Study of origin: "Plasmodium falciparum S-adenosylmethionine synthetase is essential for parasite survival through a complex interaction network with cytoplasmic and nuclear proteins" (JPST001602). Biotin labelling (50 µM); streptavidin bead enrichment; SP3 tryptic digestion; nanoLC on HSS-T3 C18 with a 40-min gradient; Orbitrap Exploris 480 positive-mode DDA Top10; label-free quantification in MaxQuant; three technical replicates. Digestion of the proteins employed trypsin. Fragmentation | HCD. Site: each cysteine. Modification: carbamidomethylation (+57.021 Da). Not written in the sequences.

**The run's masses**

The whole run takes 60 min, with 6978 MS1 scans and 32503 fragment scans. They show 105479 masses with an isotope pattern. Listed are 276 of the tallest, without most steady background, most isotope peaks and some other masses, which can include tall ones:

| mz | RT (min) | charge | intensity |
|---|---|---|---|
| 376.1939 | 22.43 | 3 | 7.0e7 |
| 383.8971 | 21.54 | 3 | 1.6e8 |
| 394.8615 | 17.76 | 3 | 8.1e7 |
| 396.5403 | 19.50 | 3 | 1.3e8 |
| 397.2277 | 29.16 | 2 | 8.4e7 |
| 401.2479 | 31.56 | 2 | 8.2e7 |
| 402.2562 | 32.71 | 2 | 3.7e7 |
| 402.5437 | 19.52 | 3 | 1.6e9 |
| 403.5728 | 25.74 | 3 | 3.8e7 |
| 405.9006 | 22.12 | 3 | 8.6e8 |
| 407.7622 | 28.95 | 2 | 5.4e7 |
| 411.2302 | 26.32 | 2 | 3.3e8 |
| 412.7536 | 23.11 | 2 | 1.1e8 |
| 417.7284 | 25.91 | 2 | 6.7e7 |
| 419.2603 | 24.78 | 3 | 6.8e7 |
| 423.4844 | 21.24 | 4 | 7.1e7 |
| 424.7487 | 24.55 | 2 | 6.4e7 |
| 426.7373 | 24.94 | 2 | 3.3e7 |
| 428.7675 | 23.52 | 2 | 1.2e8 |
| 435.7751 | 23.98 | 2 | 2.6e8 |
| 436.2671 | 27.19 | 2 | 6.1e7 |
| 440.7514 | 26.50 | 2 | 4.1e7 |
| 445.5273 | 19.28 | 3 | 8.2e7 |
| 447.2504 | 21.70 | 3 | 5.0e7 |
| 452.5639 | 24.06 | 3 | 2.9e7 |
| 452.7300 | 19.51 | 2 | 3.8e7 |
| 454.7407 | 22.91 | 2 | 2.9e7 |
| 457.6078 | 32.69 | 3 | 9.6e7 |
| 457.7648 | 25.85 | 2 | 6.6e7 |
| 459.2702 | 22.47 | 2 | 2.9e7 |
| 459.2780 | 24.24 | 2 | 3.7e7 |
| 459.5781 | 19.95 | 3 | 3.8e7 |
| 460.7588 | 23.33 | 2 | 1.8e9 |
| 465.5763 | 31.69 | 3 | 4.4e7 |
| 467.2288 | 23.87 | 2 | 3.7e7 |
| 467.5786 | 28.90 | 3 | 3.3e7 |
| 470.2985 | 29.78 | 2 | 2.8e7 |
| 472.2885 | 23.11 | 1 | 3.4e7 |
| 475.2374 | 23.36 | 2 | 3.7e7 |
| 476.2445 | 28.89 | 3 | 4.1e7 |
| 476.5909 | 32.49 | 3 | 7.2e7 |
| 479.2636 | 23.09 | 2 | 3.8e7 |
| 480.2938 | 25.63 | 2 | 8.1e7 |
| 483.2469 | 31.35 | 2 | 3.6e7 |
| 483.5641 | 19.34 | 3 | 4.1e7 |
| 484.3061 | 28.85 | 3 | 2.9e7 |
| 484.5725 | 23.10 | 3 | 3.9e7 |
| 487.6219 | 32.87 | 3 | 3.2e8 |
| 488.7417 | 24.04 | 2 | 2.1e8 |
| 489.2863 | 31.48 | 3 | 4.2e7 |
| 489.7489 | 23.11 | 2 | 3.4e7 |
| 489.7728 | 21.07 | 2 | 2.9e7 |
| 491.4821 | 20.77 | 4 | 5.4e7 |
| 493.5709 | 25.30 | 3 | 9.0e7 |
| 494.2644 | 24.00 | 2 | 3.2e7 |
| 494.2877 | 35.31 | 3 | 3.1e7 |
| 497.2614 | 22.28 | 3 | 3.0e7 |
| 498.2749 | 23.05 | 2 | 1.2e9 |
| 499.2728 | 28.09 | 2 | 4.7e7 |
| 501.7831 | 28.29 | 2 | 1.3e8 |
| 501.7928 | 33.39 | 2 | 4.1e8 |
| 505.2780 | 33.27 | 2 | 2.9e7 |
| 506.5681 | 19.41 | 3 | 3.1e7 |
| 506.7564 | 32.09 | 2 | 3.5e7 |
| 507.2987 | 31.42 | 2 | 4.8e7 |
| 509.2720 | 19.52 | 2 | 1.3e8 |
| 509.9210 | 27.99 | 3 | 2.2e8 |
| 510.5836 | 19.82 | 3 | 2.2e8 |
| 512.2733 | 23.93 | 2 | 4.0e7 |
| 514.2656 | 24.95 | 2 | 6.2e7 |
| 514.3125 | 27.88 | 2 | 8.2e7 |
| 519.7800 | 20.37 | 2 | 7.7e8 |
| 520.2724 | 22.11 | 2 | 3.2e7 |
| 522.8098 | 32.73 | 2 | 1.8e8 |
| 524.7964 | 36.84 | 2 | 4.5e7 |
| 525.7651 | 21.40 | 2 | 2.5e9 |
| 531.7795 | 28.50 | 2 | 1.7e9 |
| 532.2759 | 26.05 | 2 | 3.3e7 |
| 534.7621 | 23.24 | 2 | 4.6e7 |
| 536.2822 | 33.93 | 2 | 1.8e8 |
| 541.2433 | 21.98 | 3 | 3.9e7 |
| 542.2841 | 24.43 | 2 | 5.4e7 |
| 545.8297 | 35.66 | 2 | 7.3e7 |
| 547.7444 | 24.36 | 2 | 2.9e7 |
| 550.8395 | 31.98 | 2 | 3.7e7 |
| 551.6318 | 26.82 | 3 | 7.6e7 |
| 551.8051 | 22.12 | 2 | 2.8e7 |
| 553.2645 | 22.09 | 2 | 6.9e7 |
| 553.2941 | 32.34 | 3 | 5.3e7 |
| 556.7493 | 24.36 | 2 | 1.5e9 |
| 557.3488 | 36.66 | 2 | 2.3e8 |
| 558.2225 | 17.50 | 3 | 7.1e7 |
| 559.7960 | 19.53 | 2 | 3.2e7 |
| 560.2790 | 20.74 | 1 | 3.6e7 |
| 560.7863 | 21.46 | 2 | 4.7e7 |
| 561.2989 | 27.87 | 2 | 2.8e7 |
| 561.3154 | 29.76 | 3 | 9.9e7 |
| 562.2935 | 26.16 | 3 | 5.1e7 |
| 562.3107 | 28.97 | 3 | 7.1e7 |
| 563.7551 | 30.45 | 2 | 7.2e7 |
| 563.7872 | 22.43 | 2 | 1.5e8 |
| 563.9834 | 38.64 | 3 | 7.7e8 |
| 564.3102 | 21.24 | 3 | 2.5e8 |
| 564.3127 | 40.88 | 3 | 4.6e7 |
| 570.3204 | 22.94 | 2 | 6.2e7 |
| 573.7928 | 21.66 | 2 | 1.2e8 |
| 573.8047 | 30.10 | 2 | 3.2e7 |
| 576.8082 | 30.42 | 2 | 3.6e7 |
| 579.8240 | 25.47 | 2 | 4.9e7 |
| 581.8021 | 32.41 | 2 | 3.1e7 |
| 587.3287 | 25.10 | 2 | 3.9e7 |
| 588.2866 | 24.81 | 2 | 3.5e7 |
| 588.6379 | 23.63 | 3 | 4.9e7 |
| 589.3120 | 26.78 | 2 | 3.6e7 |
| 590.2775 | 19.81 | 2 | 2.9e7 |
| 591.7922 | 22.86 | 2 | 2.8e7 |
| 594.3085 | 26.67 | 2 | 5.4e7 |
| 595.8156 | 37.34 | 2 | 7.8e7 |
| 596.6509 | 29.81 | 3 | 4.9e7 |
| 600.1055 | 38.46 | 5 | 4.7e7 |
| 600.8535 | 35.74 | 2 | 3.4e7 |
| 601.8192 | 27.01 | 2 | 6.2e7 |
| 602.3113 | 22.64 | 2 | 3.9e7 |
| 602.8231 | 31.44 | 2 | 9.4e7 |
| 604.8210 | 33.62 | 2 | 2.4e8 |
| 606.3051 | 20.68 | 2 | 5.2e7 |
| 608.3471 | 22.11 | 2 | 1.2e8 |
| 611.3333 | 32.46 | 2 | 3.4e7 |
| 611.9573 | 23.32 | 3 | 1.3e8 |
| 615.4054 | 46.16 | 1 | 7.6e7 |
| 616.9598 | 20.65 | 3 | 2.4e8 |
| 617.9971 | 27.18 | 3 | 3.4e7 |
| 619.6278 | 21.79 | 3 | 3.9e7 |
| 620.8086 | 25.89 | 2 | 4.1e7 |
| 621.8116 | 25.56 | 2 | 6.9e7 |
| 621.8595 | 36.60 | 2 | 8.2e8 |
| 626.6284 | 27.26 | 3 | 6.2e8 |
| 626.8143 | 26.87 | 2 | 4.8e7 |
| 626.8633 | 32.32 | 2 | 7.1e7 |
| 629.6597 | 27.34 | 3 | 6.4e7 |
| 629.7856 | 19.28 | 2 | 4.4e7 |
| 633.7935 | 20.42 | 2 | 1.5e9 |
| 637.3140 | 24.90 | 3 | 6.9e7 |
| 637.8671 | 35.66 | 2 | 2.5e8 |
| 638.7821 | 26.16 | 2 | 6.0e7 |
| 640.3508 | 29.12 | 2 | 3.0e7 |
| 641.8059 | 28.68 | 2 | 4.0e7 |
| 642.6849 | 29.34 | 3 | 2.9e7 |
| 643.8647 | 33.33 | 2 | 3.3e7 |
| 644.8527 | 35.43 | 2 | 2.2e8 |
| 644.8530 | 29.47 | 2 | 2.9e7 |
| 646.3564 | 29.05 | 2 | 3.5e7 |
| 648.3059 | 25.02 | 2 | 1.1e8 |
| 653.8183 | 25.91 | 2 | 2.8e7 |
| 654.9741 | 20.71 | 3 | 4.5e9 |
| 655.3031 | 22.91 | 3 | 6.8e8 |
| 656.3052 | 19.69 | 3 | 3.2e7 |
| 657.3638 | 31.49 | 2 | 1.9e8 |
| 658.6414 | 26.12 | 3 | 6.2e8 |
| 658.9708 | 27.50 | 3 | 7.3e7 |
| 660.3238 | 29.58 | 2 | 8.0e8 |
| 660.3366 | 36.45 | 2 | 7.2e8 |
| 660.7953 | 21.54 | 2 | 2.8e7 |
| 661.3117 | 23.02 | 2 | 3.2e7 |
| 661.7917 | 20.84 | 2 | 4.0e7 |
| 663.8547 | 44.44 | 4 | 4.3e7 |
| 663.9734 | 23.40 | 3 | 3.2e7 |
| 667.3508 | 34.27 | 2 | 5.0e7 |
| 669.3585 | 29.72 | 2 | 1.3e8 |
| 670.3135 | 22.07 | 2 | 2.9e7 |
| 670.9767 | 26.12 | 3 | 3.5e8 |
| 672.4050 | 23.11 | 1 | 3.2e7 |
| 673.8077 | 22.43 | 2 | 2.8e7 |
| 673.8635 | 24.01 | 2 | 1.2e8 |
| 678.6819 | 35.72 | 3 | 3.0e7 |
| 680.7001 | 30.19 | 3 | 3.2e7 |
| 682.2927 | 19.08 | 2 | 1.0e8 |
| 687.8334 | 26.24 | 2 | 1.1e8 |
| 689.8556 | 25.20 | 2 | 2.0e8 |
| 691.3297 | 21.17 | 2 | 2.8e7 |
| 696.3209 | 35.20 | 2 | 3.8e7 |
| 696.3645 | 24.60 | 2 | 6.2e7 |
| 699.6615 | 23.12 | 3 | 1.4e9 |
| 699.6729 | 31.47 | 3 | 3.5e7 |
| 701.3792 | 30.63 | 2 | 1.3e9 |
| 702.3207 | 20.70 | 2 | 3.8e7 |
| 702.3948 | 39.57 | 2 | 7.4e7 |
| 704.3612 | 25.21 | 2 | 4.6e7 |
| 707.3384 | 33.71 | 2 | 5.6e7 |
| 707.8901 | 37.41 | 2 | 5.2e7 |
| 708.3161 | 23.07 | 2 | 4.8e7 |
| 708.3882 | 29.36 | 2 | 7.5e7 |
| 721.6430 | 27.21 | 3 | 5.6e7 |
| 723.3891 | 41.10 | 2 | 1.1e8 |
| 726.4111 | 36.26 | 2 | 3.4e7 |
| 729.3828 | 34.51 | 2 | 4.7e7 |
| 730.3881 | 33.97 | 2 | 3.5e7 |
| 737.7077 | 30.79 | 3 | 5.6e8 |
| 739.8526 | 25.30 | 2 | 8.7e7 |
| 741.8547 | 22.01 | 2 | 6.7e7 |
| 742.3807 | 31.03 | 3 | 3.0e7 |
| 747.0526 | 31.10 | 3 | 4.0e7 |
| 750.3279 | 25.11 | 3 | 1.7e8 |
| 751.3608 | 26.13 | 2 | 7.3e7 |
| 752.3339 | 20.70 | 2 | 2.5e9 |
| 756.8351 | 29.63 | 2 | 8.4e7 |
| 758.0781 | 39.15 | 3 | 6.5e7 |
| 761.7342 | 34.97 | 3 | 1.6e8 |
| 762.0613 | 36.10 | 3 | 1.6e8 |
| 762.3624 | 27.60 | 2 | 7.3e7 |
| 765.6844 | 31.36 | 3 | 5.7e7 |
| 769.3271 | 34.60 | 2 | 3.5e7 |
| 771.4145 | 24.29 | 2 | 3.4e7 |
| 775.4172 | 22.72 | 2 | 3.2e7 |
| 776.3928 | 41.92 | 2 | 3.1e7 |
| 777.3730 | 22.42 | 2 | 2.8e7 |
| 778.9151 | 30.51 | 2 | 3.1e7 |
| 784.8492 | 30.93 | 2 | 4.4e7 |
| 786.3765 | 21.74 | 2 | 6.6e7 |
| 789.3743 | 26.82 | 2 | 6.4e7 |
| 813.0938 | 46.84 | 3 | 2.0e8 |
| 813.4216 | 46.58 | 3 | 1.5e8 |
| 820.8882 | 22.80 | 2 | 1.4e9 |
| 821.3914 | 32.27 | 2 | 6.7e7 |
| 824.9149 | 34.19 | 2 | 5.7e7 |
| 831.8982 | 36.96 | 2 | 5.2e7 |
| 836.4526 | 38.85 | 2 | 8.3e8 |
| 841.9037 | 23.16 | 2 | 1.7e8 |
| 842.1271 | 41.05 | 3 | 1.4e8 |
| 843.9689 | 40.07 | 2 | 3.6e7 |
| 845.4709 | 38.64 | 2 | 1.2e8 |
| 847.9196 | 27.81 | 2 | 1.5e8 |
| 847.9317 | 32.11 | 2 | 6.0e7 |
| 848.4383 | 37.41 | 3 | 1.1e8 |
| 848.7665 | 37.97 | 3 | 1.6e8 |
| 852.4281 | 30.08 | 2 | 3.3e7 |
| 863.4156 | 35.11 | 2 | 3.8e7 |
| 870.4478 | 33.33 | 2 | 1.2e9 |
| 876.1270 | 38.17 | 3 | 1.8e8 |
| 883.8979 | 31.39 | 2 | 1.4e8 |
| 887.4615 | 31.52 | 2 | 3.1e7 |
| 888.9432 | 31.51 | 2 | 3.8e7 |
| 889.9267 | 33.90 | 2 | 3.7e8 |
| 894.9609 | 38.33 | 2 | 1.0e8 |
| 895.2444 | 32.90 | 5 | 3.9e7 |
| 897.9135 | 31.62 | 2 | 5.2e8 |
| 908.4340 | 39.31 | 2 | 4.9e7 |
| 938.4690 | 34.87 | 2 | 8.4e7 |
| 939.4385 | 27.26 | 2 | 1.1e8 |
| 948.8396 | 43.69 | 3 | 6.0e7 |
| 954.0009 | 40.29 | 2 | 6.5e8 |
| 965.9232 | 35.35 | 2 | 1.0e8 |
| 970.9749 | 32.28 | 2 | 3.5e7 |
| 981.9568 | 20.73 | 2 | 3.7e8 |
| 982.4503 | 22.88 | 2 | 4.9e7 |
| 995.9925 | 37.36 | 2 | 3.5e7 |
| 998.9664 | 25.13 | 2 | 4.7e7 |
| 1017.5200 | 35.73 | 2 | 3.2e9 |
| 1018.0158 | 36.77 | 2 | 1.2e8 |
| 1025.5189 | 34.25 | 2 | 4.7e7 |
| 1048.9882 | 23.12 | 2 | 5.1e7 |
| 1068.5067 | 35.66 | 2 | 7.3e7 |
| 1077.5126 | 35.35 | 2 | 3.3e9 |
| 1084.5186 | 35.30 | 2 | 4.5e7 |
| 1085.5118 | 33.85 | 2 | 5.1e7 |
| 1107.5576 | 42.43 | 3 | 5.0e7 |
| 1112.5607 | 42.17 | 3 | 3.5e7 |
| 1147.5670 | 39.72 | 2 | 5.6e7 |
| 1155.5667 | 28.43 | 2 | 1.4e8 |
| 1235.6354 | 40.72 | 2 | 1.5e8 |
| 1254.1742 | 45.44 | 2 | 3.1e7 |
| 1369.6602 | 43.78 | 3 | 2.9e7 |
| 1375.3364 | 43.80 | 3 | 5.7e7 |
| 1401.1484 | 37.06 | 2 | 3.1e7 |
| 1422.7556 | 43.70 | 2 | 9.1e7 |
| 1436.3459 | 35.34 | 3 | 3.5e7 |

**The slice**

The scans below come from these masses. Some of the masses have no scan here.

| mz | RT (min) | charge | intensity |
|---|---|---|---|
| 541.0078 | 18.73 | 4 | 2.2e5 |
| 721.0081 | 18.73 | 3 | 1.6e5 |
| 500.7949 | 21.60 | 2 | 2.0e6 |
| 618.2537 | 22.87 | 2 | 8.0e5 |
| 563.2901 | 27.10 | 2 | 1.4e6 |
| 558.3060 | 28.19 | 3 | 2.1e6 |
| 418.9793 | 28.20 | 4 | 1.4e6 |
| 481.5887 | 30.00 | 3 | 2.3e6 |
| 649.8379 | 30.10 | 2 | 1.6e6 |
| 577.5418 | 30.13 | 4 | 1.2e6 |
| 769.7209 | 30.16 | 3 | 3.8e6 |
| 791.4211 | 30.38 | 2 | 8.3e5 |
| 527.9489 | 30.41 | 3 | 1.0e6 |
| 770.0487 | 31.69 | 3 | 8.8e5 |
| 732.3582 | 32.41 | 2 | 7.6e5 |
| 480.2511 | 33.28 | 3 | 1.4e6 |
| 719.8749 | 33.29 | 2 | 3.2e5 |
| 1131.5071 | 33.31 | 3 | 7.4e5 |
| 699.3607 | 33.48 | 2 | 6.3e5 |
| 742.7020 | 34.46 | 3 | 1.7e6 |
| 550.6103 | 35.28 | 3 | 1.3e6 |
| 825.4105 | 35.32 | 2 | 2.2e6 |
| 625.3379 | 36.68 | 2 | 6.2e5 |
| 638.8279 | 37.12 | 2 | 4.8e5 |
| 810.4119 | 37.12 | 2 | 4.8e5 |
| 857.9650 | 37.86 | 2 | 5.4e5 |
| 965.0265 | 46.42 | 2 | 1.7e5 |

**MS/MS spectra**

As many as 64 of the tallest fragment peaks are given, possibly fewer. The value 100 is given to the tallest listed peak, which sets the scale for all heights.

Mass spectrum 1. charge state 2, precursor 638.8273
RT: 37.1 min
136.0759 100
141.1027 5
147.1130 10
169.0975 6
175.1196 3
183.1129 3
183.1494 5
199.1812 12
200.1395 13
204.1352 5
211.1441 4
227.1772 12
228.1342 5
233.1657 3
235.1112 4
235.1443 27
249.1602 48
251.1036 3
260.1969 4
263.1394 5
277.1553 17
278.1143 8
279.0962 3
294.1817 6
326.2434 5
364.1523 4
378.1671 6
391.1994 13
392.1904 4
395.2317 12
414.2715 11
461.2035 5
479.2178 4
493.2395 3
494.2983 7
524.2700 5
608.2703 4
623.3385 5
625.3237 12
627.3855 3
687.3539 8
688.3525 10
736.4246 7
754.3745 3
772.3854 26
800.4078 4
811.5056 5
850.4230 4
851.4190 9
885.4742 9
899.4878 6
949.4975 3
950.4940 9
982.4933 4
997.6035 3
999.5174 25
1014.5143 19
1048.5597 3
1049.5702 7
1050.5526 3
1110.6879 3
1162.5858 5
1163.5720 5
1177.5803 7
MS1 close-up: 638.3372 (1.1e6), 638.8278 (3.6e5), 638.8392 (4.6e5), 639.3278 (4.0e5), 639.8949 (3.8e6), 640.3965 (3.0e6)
Peak labels:
| m/z | ion |
|---|---|
| 136.08 | immonium Y |
| 147.11 | y1 |
| 235.14 | a2 |
| 260.20 | y2 |
| 263.14 | b2 |
| 364.15 | ESF internal |
| 378.17 | b3 |
| 494.30 | y4 |
| 623.34 | y5 |
| 736.42 | y6 |
| 899.49 | y7 |
| 1014.51 | y8 |
| 1177.58 | y9 |
Candidate peptides:
- VYDYLESFIK (confident)
Likely also present: LLVVYPWTQR/2 at m/z 637.87, with y1 175.12, b2 227.18, b3 326.24, y5 687.35, y6 850.42, y8 1048.56

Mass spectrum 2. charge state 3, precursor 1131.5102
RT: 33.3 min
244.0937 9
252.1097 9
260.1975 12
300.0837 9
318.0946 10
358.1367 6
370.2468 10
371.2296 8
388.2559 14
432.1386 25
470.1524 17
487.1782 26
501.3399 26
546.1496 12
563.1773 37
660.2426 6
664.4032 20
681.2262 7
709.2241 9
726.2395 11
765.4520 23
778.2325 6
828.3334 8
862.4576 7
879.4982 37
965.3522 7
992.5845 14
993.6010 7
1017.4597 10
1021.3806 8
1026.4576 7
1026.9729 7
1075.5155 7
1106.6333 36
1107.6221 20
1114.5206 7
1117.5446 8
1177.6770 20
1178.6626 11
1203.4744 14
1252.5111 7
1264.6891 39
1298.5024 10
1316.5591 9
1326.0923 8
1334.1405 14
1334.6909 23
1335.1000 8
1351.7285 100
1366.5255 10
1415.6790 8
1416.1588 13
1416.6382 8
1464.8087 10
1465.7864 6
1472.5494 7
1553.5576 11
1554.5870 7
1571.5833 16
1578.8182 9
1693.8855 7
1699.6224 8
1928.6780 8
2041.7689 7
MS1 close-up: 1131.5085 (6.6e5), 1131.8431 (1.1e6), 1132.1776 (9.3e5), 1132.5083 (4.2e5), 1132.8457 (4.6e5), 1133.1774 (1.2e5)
Peak labels:
| m/z | ion |
|---|---|
| 244.09 | QD internal |
| 260.20 | y2 |
| 300.08 | b3-H2O |
| 318.09 | b3 |
| 358.14 | QDN internal |
| 370.25 | y3-H2O |
| 371.23 | y3-NH3 |
| 388.26 | y3 |
| 432.14 | b4 |
| 501.34 | y4 |
| 546.15 | b5-NH3 |
| 563.18 | b5 |
| 664.40 | y5 |
| 709.22 | b6-NH3 |
| 726.24 | b6 |
| 765.45 | y6 |
| 862.46 | y7-NH3 |
| 879.50 | y7 |
| 992.58 | y8 |
| 1021.38 | b18^2 |
| 1106.63 | y9 |
| 1177.68 | y10 |
| 1264.69 | y11 |
| 1334.14 | y24^2 |
| 1334.69 | y12-NH3 |
| 1351.73 | y12 |
| 1415.68 | y25^2 |
| 1464.81 | y13 |
| 1553.56 | b14-H2O |
| 1571.58 | b14 |
| 1693.89 | y15 |
| 1699.62 | b15 |
| 1928.68 | b17 |
| 2041.77 | b18 |
Candidate peptides:
- DSDNMYSTCSHSSVQDNISSANLNTYLQLK (confident)

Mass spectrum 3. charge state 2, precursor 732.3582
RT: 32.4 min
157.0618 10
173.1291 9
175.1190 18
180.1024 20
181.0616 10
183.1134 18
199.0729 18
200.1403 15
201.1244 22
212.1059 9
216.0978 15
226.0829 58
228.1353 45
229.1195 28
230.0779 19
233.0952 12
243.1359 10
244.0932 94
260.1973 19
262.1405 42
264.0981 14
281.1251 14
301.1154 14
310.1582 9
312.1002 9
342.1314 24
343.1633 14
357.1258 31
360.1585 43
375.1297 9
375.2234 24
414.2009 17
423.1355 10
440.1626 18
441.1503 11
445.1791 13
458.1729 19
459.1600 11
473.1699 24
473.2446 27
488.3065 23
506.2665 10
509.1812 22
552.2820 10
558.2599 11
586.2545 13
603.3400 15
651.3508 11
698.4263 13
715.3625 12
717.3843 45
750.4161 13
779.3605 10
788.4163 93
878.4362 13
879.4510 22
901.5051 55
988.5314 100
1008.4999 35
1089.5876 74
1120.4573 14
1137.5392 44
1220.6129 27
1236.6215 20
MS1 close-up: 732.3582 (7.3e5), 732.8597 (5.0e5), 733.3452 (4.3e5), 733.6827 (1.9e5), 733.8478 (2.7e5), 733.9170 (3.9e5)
Peak labels:
| m/z | ion |
|---|---|
| 173.13 | SL-CO internal |
| 183.11 | SL-H2O internal |
| 201.12 | SL internal |
| 216.10 | a2 |
| 226.08 | b2-H2O |
| 229.12 | DL internal |
| 230.08 | ND internal |
| 233.10 | MT internal |
| 244.09 | b2 |
| 262.14 | y2 |
| 301.12 | AND internal |
| 343.16 | NDL internal |
| 357.13 | b3-H2O |
| 375.13 | b3 |
| 375.22 | y3 |
| 414.20 | LAND internal |
| 458.17 | b4-H2O |
| 459.16 | b4-NH3 |
| 488.31 | y4 |
| 603.34 | y5 |
| 717.38 | y6 |
| 788.42 | y7 |
| 901.51 | y8 |
| 988.53 | y9 |
| 1089.59 | y10 |
| 1220.61 | y11 |
Candidate peptides:
- ENMTSLANDLIDK (confident)

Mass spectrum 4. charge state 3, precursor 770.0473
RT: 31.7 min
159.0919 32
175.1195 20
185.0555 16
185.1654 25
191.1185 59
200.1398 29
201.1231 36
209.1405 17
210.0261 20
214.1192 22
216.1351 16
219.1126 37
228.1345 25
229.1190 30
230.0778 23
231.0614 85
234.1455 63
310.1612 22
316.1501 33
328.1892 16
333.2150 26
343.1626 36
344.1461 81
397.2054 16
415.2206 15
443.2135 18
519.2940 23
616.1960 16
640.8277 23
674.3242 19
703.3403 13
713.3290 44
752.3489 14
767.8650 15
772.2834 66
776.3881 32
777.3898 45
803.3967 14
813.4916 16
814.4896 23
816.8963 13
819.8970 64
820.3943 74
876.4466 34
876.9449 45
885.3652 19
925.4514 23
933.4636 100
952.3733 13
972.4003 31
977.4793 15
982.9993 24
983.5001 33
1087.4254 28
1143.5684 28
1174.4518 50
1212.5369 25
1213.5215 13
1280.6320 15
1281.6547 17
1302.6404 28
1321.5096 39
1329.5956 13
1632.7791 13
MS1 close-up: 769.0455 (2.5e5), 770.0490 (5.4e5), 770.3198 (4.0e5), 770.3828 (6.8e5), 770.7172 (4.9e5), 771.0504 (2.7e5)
Peak labels:
| m/z | ion |
|---|---|
| 159.09 | immonium W |
| 216.14 | y2-H2O |
| 231.06 | b2 |
| 234.15 | y2 |
| 316.15 | a3 |
| 328.19 | DLV internal |
| 333.22 | y3 |
| 344.15 | b3 |
| 415.22 | a4 |
| 443.21 | b4 |
| 519.29 | y4 |
| 640.83 | y11^2 |
| 767.87 | y14-NH3^2 |
| 776.39 | y14^2 |
| 819.90 | y15^2 |
| 820.39 | y15^2 M+1 |
| 876.45 | y16^2 |
| 876.94 | y16^2 M+1 |
| 933.46 | y17^2 |
| 983.00 | y18^2 |
| 983.50 | y18^2 M+1 |
| 1143.57 | y10 |
| 1280.63 | y11 |
Candidate peptides:
- N[Deamidated]DLVNLSGVDHGHLTSEWVSK (fairly confident)

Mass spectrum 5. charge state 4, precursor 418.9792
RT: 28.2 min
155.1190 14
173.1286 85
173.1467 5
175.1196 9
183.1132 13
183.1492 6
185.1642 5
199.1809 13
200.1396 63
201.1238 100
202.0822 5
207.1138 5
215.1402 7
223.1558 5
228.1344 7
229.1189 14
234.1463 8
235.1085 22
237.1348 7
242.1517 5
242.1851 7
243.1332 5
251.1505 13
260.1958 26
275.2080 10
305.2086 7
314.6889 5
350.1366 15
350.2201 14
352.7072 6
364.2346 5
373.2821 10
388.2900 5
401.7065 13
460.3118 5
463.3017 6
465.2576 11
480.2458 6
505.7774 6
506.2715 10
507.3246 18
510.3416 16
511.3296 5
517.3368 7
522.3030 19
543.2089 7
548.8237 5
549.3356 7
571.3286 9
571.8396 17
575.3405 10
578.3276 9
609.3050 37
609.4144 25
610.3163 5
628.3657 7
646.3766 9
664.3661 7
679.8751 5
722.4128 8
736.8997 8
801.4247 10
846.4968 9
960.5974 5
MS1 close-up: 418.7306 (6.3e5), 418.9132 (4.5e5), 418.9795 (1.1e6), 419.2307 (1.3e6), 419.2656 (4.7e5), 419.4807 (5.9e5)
Peak labels:
| m/z | ion |
|---|---|
| 173.13 | a2 |
| 183.11 | b2-H2O |
| 201.12 | b2 |
| 275.21 | y2 |
| 314.69 | y5-H2O^2 |
| 388.29 | y3 |
| 517.34 | y4 |
| 548.82 | y9^2 |
| 628.37 | y5-H2O |
| 646.38 | y5 |
| 679.88 | y11^2 |
| 736.90 | y12^2 |
| 846.50 | y7 |
Candidate peptides:
- TVNDFHLSLEEIKK (confident)

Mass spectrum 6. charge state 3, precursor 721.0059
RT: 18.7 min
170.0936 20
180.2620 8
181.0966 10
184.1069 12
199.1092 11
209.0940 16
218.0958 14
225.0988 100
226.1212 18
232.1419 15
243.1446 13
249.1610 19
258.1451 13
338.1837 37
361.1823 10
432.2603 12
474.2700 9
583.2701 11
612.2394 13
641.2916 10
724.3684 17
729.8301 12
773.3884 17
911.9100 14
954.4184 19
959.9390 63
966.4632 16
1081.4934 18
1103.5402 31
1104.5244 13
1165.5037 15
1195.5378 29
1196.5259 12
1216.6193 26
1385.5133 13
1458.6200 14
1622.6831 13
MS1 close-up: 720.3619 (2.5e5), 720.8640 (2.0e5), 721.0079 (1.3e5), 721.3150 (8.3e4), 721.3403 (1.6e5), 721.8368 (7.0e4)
Peak labels:
| m/z | ion |
|---|---|
| 226.12 | b2-NH3 |
| 232.14 | y2 |
| 243.14 | b2 |
| 258.15 | ISG internal |
| 432.26 | y4 |
| 724.37 | y6 |
| 729.83 | y13^2 |
| 954.42 | y8 |
| 959.94 | y17^2 |
| 1458.62 | y13 |
Candidate peptides:
- KNPTVYDSSSKDDYEISGR (fairly confident)

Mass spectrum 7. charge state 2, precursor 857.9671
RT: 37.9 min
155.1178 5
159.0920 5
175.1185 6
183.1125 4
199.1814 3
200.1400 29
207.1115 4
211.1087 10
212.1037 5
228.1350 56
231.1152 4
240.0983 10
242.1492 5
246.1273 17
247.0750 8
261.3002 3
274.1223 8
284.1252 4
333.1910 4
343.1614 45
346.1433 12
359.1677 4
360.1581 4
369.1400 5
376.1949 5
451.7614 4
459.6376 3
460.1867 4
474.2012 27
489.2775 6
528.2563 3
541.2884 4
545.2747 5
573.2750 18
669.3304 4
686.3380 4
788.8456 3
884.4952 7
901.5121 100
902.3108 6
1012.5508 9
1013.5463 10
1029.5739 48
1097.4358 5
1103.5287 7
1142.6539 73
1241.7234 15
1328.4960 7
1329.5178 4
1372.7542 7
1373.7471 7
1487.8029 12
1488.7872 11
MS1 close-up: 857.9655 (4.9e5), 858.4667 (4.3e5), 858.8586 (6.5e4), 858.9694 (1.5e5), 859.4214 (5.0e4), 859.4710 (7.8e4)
Peak labels:
| m/z | ion |
|---|---|
| 175.12 | y1 |
| 200.14 | a2 |
| 211.11 | b2-NH3 |
| 228.14 | b2 |
| 231.12 | MV internal |
| 242.15 | IQ internal |
| 247.08 | DM internal |
| 343.16 | b3 |
| 346.14 | DMV internal |
| 359.17 | y3-NH3 |
| 360.16 | LDM internal |
| 376.19 | y3 |
| 474.20 | b4 |
| 489.28 | y4 |
| 545.27 | a5 |
| 573.28 | b5 |
| 669.33 | b6-NH3 |
| 884.50 | y8-NH3 |
| 901.51 | y8 |
| 1012.55 | y9-NH3 |
| 1013.55 | y9-NH3 M+1 |
| 1029.57 | y9 |
| 1142.65 | y10 |
| 1241.72 | y11 |
| 1372.75 | y12 |
| 1373.75 | y12 M+1 |
| 1487.80 | y13 |
Candidate peptides:
- NLDMVIQPTTLLNSR (confident)

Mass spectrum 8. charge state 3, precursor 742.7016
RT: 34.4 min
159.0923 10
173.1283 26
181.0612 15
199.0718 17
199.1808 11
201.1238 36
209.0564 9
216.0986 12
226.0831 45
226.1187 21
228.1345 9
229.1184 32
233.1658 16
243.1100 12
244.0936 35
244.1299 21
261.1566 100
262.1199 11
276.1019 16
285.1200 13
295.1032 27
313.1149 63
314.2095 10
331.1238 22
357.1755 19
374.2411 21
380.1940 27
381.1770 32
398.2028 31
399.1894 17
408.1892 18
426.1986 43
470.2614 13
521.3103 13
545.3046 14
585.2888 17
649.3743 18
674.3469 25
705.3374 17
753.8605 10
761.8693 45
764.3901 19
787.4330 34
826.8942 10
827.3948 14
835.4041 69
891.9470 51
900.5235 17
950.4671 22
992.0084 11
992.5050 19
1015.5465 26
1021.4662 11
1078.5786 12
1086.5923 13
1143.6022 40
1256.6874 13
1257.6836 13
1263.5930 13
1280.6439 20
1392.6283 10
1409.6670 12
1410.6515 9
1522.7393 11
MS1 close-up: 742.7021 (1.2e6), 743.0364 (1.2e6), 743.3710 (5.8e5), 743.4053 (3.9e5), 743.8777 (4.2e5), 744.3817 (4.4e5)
Peak labels:
| m/z | ion |
|---|---|
| 159.09 | immonium W |
| 173.13 | SL-CO internal |
| 201.12 | SL internal |
| 216.10 | a2 |
| 226.08 | b2-H2O |
| 228.13 | IN internal |
| 243.11 | NQ internal |
| 244.09 | b2 |
| 244.13 | y2-NH3 |
| 261.16 | y2 |
| 262.12 | FN internal |
| 313.11 | b3-H2O |
| 314.21 | SLL internal |
| 331.12 | b3 |
| 374.24 | y3 |
| 426.20 | b4-H2O |
| 521.31 | y4 |
| 649.37 | y5 |
| 761.87 | y12^2 |
| 764.39 | y6 |
| 826.89 | y13-NH3^2 |
| 827.39 | y13-NH3^2 M+1 |
| 835.40 | y13^2 |
| 891.95 | y14^2 |
| 950.47 | y7 |
| 992.01 | y16^2 |
| 992.51 | y16^2 M+1 |
| 1078.58 | y8 |
| 1263.59 | y10-NH3 |
| 1280.64 | y10 |
| 1522.74 | y12 |
Candidate peptides:
- ENSLLFNQSDKWDQFINK (confident)

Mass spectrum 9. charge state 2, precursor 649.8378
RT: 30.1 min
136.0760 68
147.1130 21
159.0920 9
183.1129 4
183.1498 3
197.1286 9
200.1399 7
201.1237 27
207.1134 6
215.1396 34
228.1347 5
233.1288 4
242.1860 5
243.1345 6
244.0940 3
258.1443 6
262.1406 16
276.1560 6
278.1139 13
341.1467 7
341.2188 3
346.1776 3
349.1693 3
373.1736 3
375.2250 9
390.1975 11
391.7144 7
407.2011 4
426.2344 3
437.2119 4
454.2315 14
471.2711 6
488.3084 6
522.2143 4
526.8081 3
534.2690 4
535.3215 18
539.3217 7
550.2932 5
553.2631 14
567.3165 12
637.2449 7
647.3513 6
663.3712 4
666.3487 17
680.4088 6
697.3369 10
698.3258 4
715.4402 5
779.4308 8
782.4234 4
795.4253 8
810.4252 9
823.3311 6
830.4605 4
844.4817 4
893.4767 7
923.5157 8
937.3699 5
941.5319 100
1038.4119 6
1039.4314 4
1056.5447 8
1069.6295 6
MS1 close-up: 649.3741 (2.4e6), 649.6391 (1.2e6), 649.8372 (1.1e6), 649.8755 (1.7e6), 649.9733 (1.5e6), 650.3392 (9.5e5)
Peak labels:
| m/z | ion |
|---|---|
| 136.08 | immonium Y |
| 147.11 | y1 |
| 215.14 | a2 |
| 243.13 | b2 |
| 258.14 | y2-H2O |
| 276.16 | y2 |
| 341.22 | NIL internal |
| 373.17 | y3-NH3 |
| 390.20 | y3 |
| 553.26 | y4 |
| 666.35 | y5 |
| 779.43 | y6 |
| 893.48 | y7 |
| 1056.54 | y8 |
Candidate peptides:
- EIYNILYNEK (confident)
Likely also present: DLKPENILLDK/2 at m/z 649.37, with y2 262.14, y3 375.23, y4 488.31, y6 715.44, y7 844.48, b8 923.52, y8 941.53, y9 1069.63

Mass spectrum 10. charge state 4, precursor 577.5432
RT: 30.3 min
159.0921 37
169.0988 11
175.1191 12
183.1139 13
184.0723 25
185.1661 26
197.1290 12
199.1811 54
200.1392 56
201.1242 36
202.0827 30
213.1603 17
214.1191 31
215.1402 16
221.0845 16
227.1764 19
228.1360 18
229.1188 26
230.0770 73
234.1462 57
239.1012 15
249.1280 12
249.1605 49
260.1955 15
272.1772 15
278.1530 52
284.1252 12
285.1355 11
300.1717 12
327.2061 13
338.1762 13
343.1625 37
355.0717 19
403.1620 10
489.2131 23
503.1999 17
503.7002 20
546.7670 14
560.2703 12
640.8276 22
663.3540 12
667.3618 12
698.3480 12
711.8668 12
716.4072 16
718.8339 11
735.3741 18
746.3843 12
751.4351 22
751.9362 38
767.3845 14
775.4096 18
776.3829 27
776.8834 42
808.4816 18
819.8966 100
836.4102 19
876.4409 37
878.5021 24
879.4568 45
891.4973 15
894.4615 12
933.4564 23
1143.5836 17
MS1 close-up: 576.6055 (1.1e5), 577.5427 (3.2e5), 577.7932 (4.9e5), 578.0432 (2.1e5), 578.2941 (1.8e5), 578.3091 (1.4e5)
Compared with scan 4, this peptide measures about 0.98 Da lighter. Shared peaks include that scan's y2, y10, y11^2, y14^2, y15^2, y16^2 and y17^2. Shifted by that mass: that scan's b3 to 343.16.
Peak labels:
| m/z | ion |
|---|---|
| 159.09 | immonium W |
| 202.08 | a2 |
| 230.08 | b2 |
| 234.15 | y2 |
| 327.21 | LVN internal |
| 343.16 | b3 |
| 403.16 | SEW internal |
| 640.83 | y11^2 |
| 698.35 | y12^2 |
| 735.37 | y6 |
| 767.38 | y14-H2O^2 |
| 776.38 | y14^2 |
| 776.88 | y14^2 M+1 |
| 819.90 | y15^2 |
| 836.41 | y7 |
| 876.44 | y16^2 |
| 894.46 | b9-H2O |
| 933.46 | y17^2 |
| 1143.58 | y10 |
Candidate peptides:
- NDLVNLSGVDHGHLTSEWVSK (confident)

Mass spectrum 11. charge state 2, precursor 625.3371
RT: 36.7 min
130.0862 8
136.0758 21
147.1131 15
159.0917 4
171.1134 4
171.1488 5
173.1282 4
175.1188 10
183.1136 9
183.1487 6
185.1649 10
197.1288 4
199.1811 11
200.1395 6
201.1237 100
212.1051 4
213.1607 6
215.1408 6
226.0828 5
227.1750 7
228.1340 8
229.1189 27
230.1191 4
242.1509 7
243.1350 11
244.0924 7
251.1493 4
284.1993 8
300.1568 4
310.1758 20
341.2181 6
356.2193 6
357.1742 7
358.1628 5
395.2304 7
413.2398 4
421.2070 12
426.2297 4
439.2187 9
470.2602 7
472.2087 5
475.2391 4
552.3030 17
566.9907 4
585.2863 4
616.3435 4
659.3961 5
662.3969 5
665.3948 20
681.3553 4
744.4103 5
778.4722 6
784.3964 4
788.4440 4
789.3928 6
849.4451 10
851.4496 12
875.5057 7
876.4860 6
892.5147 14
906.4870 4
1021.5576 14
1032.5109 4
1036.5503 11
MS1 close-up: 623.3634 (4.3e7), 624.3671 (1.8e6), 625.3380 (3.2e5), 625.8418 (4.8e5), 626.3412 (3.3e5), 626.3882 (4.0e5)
Peak labels:
| m/z | ion |
|---|---|
| 130.09 | y1-NH3 |
| 136.08 | immonium Y |
| 147.11 | y1 |
| 199.18 | II-CO internal |
| 200.14 | NI-CO internal |
| 201.12 | a2 |
| 215.14 | LE-CO internal |
| 226.08 | EN-H2O internal |
| 227.18 | II internal |
| 228.13 | NI internal |
| 229.12 | b2 |
| 243.14 | LE internal |
| 244.09 | EN internal |
| 310.18 | y2 |
| 341.22 | NII internal |
| 356.22 | ILE internal |
| 358.16 | b3 |
| 421.21 | y3-H2O |
| 439.22 | y3 |
| 470.26 | LENI internal |
| 472.21 | b4 |
| 552.30 | y4 |
| 585.29 | b5 |
| 778.47 | y6 |
| 892.51 | y7 |
| 1021.56 | y8 |
Candidate peptides:
- DLENIILEYK (confident)

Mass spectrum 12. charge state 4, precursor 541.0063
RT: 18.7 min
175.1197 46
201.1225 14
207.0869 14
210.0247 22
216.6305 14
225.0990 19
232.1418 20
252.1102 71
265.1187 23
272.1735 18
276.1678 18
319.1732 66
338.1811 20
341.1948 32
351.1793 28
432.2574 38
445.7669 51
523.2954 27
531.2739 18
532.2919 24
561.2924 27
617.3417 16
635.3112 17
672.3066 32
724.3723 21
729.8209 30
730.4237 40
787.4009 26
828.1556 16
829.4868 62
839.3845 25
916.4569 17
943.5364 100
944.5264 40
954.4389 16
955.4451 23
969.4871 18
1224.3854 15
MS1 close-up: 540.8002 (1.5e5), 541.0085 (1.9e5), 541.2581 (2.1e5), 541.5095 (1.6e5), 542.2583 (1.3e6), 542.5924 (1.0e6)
The same neutral mass as scan 6, in a different charge state and at about the same time. The peaks in common include that scan's y2, y4, y6 and y13^2.
Peak labels:
| m/z | ion |
|---|---|
| 175.12 | y1 |
| 216.63 | y4^2 |
| 232.14 | y2 |
| 319.17 | y3 |
| 432.26 | y4 |
| 523.30 | b5-NH3 |
| 561.29 | y5 |
| 672.31 | y12^2 |
| 724.37 | y6 |
| 729.82 | y13^2 |
| 839.38 | y7 |
Candidate peptides:
- KNPTVYDSSSKDDYEISGR (confident)
Likely also present: HNVLNNTIR/2 at m/z 540.80, with b2 252.11, b3 351.18, y5 617.34, y6 730.42, y7 829.49, y8 943.54

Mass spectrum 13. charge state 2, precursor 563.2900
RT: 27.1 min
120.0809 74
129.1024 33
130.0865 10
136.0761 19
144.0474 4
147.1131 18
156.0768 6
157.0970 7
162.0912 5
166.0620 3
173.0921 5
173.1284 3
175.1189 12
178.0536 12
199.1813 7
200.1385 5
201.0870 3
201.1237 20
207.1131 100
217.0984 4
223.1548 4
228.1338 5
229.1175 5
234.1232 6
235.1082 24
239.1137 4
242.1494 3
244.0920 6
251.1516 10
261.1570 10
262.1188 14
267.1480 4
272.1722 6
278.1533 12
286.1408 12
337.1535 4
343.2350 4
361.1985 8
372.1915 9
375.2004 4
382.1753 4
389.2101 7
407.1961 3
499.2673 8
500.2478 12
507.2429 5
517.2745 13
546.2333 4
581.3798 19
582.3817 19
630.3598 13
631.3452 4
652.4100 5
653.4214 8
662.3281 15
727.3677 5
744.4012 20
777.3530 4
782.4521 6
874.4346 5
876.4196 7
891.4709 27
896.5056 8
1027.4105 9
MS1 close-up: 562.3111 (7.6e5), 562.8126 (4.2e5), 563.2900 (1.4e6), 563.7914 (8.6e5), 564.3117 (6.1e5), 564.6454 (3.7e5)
Peak labels:
| m/z | ion |
|---|---|
| 120.08 | immonium F |
| 129.10 | y1-H2O |
| 130.09 | y1-NH3 |
| 147.11 | y1 |
| 200.14 | NI-CO internal |
| 207.11 | a2 |
| 217.10 | b2-H2O |
| 228.13 | NI internal |
| 234.12 | FN-CO internal |
| 235.11 | b2 |
| 242.15 | IQ internal |
| 261.16 | y2 |
| 262.12 | FN internal |
| 372.19 | y3-NH3 |
| 375.20 | FNI internal |
| 382.18 | b3 |
| 499.27 | y4-H2O |
| 500.25 | y4-NH3 |
| 517.27 | y4 |
| 630.36 | y5 |
| 727.37 | y6-NH3 |
| 744.40 | y6 |
| 891.47 | y7 |
Candidate peptides:
- SFFNIQQNK (confident)

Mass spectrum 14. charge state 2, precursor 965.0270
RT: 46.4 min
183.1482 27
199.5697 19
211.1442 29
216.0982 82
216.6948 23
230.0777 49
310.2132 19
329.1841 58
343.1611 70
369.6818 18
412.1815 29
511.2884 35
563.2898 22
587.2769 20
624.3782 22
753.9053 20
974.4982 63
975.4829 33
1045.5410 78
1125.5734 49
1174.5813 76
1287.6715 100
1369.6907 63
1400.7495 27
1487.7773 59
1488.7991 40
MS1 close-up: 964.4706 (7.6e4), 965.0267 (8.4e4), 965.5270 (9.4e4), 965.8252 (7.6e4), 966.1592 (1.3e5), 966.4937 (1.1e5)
Peak labels:
| m/z | ion |
|---|---|
| 216.10 | b2 |
| 329.18 | b3 |
| 511.29 | b5-H2O |
| 624.38 | b6-H2O |
| 974.50 | y8 |
| 1045.54 | y9 |
| 1174.58 | y10 |
| 1287.67 | y11 |
| 1400.75 | y12 |
| 1487.78 | y13 |
Candidate peptides:
- TNILSIIEAPTVIEEMR (confident)

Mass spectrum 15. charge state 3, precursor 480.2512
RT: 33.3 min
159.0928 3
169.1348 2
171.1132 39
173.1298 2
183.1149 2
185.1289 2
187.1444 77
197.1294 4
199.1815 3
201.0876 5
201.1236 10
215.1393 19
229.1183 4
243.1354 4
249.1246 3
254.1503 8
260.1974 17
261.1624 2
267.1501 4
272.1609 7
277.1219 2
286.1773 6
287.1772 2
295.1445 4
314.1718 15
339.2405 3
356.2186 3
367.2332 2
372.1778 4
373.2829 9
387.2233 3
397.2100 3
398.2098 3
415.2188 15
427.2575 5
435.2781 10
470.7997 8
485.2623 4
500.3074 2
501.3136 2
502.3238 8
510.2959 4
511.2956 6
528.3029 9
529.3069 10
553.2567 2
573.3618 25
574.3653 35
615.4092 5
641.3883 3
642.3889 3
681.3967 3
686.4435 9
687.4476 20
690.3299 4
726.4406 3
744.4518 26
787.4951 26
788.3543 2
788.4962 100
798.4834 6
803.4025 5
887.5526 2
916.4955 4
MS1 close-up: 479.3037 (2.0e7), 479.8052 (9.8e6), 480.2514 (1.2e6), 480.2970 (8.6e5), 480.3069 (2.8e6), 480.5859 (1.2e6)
Peak labels:
| m/z | ion |
|---|---|
| 201.12 | a2 |
| 229.12 | b2 |
| 553.26 | y4 |
| 690.33 | y5 |
| 803.40 | y6 |
| 916.50 | y7 |
Candidate peptides:
- VEFFLLHEYNK (fairly confident)
Likely also present: AVTLAEIIK/2 at m/z 479.30, with b2 171.11, y2 260.20, b3 272.16, y3 373.28, y4 502.32, y5 573.36, y6 686.44, y7 787.50

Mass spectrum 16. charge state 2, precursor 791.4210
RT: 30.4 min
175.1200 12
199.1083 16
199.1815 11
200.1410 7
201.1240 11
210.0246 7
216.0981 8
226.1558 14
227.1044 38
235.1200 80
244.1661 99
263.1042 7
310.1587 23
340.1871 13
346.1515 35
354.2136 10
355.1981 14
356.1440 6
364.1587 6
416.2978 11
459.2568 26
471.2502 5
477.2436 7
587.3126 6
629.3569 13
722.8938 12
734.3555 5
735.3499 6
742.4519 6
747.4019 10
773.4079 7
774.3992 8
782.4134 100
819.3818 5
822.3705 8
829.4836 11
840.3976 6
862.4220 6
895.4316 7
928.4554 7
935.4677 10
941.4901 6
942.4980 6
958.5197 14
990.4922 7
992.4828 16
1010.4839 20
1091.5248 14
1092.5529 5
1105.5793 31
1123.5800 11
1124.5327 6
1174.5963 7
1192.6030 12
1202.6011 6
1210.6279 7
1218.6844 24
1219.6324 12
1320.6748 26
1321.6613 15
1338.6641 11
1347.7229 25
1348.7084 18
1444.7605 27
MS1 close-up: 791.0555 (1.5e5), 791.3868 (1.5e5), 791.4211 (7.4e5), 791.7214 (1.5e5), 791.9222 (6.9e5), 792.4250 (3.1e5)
Peak labels:
| m/z | ion |
|---|---|
| 199.11 | PE-CO internal |
| 201.12 | SL internal |
| 216.10 | SQ internal |
| 226.16 | y2-H2O |
| 227.10 | PE internal |
| 235.12 | b2 |
| 244.17 | y2 |
| 340.19 | PEI internal |
| 346.15 | b3-H2O |
| 354.21 | y3-H2O |
| 355.20 | y3-NH3 |
| 364.16 | b3 |
| 459.26 | y4 |
| 471.25 | y9-NH3^2 |
| 477.24 | b4 |
| 629.36 | y6 |
| 722.89 | y13^2 |
| 735.35 | b6-H2O |
| 742.45 | y7 |
| 782.41 | precursor-H2O^2 |
| 822.37 | b7-H2O |
| 829.48 | y8 |
| 840.40 | b7 |
| 935.47 | b8-H2O |
| 941.49 | y9-NH3 |
| 942.50 | y9-NH3 M+1 |
| 958.52 | y9 |
| 992.48 | b9-H2O |
| 1010.48 | b9 |
| 1105.58 | y10 |
| 1123.58 | b10 |
| 1192.60 | b11-H2O |
| 1210.63 | b11 |
| 1218.68 | y11 |
| 1320.67 | b12-H2O |
| 1321.66 | b12-NH3 |
| 1338.66 | b12 |
| 1347.72 | y12 |
| 1444.76 | y13 |
Candidate peptides:
- HPEIFESLGISQPK (confident)

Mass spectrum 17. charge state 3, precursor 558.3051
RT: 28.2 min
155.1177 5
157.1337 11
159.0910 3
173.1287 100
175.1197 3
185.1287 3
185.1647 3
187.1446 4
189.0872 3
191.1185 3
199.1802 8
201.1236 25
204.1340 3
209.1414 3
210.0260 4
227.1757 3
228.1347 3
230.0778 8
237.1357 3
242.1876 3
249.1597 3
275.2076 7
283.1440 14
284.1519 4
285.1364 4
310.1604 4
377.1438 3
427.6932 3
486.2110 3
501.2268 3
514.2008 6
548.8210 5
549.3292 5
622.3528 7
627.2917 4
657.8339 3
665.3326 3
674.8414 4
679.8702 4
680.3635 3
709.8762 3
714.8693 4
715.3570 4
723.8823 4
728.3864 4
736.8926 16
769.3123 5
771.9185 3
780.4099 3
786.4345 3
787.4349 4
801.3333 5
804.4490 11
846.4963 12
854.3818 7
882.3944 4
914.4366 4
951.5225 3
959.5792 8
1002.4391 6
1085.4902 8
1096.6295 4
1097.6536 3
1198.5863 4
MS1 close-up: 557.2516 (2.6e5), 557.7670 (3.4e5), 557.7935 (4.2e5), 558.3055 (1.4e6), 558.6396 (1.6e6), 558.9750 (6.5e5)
Same neutral mass as scan 5, at another charge and at about the same time. Shared peaks include scan 5's b2, y2, y7, y9^2, y11^2 and y12^2.
Peak labels:
| m/z | ion |
|---|---|
| 173.13 | a2 |
| 201.12 | b2 |
| 230.08 | ND internal |
| 242.19 | IK internal |
| 275.21 | y2 |
| 285.14 | FH internal |
| 377.14 | NDF internal |
| 548.82 | y9^2 |
| 622.35 | y10^2 |
| 679.87 | y11^2 |
| 728.39 | y12-NH3^2 |
| 736.89 | y12^2 |
| 786.43 | y13^2 |
| 846.50 | y7 |
| 914.44 | b8 |
| 959.58 | y8 |
| 1096.63 | y9 |
Candidate peptides:
- TVNDFHLSLEEIKK (confident)

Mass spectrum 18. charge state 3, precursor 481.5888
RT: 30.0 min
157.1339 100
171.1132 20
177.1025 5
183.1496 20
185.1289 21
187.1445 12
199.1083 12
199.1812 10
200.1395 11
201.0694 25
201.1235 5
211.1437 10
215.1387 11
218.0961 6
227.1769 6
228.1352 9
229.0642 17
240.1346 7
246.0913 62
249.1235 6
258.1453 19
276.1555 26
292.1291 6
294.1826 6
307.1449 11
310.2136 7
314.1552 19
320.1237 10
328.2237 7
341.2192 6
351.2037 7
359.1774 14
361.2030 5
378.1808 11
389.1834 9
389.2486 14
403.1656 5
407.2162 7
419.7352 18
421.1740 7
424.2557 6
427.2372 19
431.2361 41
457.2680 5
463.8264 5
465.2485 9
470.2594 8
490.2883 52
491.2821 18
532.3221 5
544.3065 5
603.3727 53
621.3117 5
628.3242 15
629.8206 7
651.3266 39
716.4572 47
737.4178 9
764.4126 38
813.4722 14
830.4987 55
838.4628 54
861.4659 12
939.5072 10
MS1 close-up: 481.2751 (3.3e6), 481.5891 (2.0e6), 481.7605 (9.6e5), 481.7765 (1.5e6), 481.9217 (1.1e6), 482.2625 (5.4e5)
Peak labels:
| m/z | ion |
|---|---|
| 157.13 | a2 |
| 185.13 | b2 |
| 307.14 | y2 |
| 320.12 | N[Deamidated]GF internal |
| 378.18 | y3 |
| 419.74 | y7^2 |
| 421.17 | N[Deamidated]GFT internal |
| 470.26 | y8^2 |
| 532.32 | PLHIA internal |
| 621.31 | y11-NH3^2 |
| 628.32 | y5 |
| 629.82 | y11^2 |
| 838.46 | y7 |
| 939.51 | y8 |
Candidate peptides:
- ALN[Deamidated]GFTPLHIACK (fairly confident)

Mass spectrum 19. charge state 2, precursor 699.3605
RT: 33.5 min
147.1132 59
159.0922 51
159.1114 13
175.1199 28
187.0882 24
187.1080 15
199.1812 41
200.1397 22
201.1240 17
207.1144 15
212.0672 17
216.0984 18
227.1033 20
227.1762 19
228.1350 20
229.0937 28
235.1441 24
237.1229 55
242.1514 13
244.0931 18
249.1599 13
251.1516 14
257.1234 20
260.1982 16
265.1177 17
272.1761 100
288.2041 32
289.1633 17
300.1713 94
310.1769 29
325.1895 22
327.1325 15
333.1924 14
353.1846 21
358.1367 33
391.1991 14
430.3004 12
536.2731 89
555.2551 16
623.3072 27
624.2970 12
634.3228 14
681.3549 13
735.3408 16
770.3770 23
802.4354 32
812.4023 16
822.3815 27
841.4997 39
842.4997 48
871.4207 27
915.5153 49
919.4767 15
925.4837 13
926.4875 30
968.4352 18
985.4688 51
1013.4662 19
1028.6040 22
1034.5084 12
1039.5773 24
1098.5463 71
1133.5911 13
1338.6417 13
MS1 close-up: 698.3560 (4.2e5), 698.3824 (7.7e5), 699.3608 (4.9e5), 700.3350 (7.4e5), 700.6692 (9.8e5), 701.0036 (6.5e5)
Peak labels:
| m/z | ion |
|---|---|
| 147.11 | y1 |
| 159.09 | immonium W |
| 272.18 | a2 |
| 300.17 | b2 |
| 310.18 | y2 |
| 536.27 | y4 |
| 623.31 | y5 |
| 770.38 | y6 |
| 871.42 | y7 |
| 968.44 | y8-NH3 |
| 985.47 | y8 |
| 1098.55 | y9 |
Candidate peptides:
- IWINTFSPEYK (confident)

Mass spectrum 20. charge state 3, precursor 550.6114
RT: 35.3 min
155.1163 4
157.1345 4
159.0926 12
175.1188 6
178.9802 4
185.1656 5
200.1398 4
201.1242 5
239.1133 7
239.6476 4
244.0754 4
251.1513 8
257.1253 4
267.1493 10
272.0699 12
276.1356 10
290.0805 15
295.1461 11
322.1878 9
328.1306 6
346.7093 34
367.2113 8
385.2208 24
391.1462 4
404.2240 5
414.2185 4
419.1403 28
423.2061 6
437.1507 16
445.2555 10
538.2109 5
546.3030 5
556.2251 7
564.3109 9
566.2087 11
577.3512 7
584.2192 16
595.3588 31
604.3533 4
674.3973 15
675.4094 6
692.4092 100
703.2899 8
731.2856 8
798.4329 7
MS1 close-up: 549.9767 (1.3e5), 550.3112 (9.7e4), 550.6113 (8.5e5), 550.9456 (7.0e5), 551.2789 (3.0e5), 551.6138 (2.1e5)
Peak labels:
| m/z | ion |
|---|---|
| 239.11 | HT internal |
| 251.15 | IH internal |
| 267.15 | FF-CO internal |
| 272.07 | b2-H2O |
| 276.14 | FQ internal |
| 290.08 | b2 |
| 295.15 | FF internal |
| 346.71 | y6^2 |
| 367.21 | y3-H2O |
| 385.22 | y3 |
| 419.14 | b3-H2O |
| 423.21 | FFQ internal |
| 437.15 | b3 |
| 445.26 | PPIH internal |
| 546.30 | PPIHT internal |
| 556.23 | a4 |
| 566.21 | b4-H2O |
| 577.35 | y5-H2O |
| 584.22 | b4 |
| 595.36 | y5 |
| 674.40 | y6-H2O |
| 692.41 | y6 |
| 703.29 | a5 |
| 731.29 | b5 |
Candidate peptides:
- ECFFFQVPPIHTK (confident)

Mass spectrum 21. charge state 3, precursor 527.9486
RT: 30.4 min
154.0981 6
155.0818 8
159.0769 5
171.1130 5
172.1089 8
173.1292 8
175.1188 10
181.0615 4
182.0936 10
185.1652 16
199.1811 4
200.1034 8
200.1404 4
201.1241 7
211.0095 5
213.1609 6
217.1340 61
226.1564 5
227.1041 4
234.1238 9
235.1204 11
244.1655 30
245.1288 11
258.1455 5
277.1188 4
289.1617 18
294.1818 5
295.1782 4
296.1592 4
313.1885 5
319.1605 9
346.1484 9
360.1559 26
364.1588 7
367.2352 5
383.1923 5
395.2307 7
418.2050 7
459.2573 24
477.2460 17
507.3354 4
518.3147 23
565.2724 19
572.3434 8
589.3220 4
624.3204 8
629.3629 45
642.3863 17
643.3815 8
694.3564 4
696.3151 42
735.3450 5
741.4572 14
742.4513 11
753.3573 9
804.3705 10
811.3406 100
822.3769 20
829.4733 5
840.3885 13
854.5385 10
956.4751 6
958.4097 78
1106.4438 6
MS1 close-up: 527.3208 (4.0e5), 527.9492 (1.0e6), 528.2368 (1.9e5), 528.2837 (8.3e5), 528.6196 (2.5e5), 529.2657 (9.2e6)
The same neutral mass as scan 16, in a different charge state and at about the same time. Shared peaks include that scan's b3, b4, b7, y2, y4, y6, y7 and y8.
Peak labels:
| m/z | ion |
|---|---|
| 226.16 | y2-H2O |
| 235.12 | b2 |
| 244.17 | y2 |
| 258.15 | SLG internal |
| 346.15 | b3-H2O |
| 364.16 | b3 |
| 459.26 | y4 |
| 477.25 | b4 |
| 572.34 | y5 |
| 624.32 | b5 |
| 629.36 | y6 |
| 735.35 | b6-H2O |
| 742.45 | y7 |
| 753.36 | b6 |
| 822.38 | b7-H2O |
| 829.47 | y8 |
| 840.39 | b7 |
Candidate peptides:
- HPEIFESLGISQPK (confident)
Likely also present: QAIVLPIGDK/2 at m/z 527.32, with b2 200.10, b3 313.19, y3 319.16, y6 642.39, y8 854.54

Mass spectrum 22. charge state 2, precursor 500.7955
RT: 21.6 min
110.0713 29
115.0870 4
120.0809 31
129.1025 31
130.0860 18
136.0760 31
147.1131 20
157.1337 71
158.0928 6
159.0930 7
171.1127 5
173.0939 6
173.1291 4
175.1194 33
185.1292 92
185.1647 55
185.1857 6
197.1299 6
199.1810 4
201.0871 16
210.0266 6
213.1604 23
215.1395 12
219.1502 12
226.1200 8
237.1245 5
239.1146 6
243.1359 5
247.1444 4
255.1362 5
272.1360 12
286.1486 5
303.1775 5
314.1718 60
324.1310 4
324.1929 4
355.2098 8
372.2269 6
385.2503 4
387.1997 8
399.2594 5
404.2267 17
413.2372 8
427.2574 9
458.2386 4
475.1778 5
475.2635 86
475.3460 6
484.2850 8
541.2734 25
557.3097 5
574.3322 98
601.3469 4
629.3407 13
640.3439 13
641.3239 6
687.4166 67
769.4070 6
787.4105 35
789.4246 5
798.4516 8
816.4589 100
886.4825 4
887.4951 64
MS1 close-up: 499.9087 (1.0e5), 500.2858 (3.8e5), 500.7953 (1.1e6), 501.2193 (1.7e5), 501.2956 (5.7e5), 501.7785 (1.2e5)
Peak labels:
| m/z | ion |
|---|---|
| 157.13 | a2 |
| 158.09 | y1-NH3 |
| 171.11 | VA internal |
| 173.09 | AT internal |
| 175.12 | y1 |
| 185.13 | b2 |
| 185.16 | LV-CO internal |
| 201.09 | AE internal |
| 213.16 | LV internal |
| 215.14 | EL-CO internal |
| 243.14 | EL internal |
| 286.15 | y2-NH3 |
| 303.18 | y2 |
| 314.17 | b3 |
| 387.20 | y3-NH3 |
| 399.26 | a4 |
| 404.23 | y3 |
| 413.24 | AELV internal |
| 427.26 | b4 |
| 458.24 | y4-NH3 |
| 475.26 | y4 |
| 557.31 | y5-NH3 |
| 574.33 | y5 |
| 687.42 | y6 |
| 798.45 | y7-H2O |
| 816.46 | y7 |
| 887.50 | y8 |
Candidate peptides:
- IAELVATQR (confident)

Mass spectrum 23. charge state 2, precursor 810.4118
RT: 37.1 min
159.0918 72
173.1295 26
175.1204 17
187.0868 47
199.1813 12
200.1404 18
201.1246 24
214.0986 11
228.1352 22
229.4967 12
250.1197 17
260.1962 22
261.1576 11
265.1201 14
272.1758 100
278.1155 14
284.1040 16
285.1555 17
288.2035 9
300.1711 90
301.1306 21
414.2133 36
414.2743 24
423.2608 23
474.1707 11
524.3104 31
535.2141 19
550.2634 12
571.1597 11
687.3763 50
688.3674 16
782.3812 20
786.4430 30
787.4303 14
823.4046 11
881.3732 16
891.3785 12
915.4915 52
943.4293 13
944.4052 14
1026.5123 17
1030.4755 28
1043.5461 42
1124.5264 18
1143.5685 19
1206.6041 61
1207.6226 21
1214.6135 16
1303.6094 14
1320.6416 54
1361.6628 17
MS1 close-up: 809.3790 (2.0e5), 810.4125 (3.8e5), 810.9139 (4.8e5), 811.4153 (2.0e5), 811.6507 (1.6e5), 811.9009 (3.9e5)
Peak labels:
| m/z | ion |
|---|---|
| 159.09 | immonium W |
| 250.12 | NY-CO internal |
| 260.20 | y2 |
| 265.12 | YT internal |
| 272.18 | a2 |
| 278.12 | NY internal |
| 300.17 | b2 |
| 301.13 | WN internal |
| 414.21 | b3 |
| 423.26 | y3 |
| 524.31 | y4 |
| 535.21 | NYQE internal |
| 687.38 | y5 |
| 786.44 | y6 |
| 915.49 | y7 |
| 1026.51 | y8-NH3 |
| 1043.55 | y8 |
| 1206.60 | y9 |
| 1303.61 | y10-NH3 |
| 1320.64 | y10 |
Candidate peptides:
- LWNYQEVYTYLK (confident)

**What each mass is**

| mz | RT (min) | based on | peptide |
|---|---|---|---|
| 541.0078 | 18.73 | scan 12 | KNPTVYDSSSKDDYEISGR |
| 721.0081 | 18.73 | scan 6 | KNPTVYDSSSKDDYEISGR |
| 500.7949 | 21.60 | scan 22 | IAELVATQR |
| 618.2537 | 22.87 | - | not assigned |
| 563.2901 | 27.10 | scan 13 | SFFNIQQNK |
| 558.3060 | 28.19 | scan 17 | TVNDFHLSLEEIKK |
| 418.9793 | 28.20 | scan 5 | TVNDFHLSLEEIKK |
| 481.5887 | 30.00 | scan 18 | ALN[Deamidated]GFTPLHIACK |
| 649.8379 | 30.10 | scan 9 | EIYNILYNEK |
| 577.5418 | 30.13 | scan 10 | NDLVNLSGVDHGHLTSEWVSK |
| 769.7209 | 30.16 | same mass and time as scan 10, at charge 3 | NDLVNLSGVDHGHLTSEWVSK |
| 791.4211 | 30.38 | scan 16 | HPEIFESLGISQPK |
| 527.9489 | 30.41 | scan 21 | HPEIFESLGISQPK |
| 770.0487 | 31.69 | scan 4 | N[Deamidated]DLVNLSGVDHGHLTSEWVSK |
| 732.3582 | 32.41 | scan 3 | ENMTSLANDLIDK |
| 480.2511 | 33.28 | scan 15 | VEFFLLHEYNK |
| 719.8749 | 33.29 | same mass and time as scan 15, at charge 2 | VEFFLLHEYNK |
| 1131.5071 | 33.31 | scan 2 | DSDNMYSTCSHSSVQDNISSANLNTYLQLK |
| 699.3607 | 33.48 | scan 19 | IWINTFSPEYK |
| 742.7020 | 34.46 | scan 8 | ENSLLFNQSDKWDQFINK |
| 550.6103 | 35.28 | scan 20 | ECFFFQVPPIHTK |
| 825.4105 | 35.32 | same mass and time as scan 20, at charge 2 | ECFFFQVPPIHTK |
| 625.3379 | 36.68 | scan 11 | DLENIILEYK |
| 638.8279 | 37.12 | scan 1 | VYDYLESFIK |
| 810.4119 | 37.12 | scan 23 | LWNYQEVYTYLK |
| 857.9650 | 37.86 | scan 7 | NLDMVIQPTTLLNSR |
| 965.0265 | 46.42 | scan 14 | TNILSIIEAPTVIEEMR |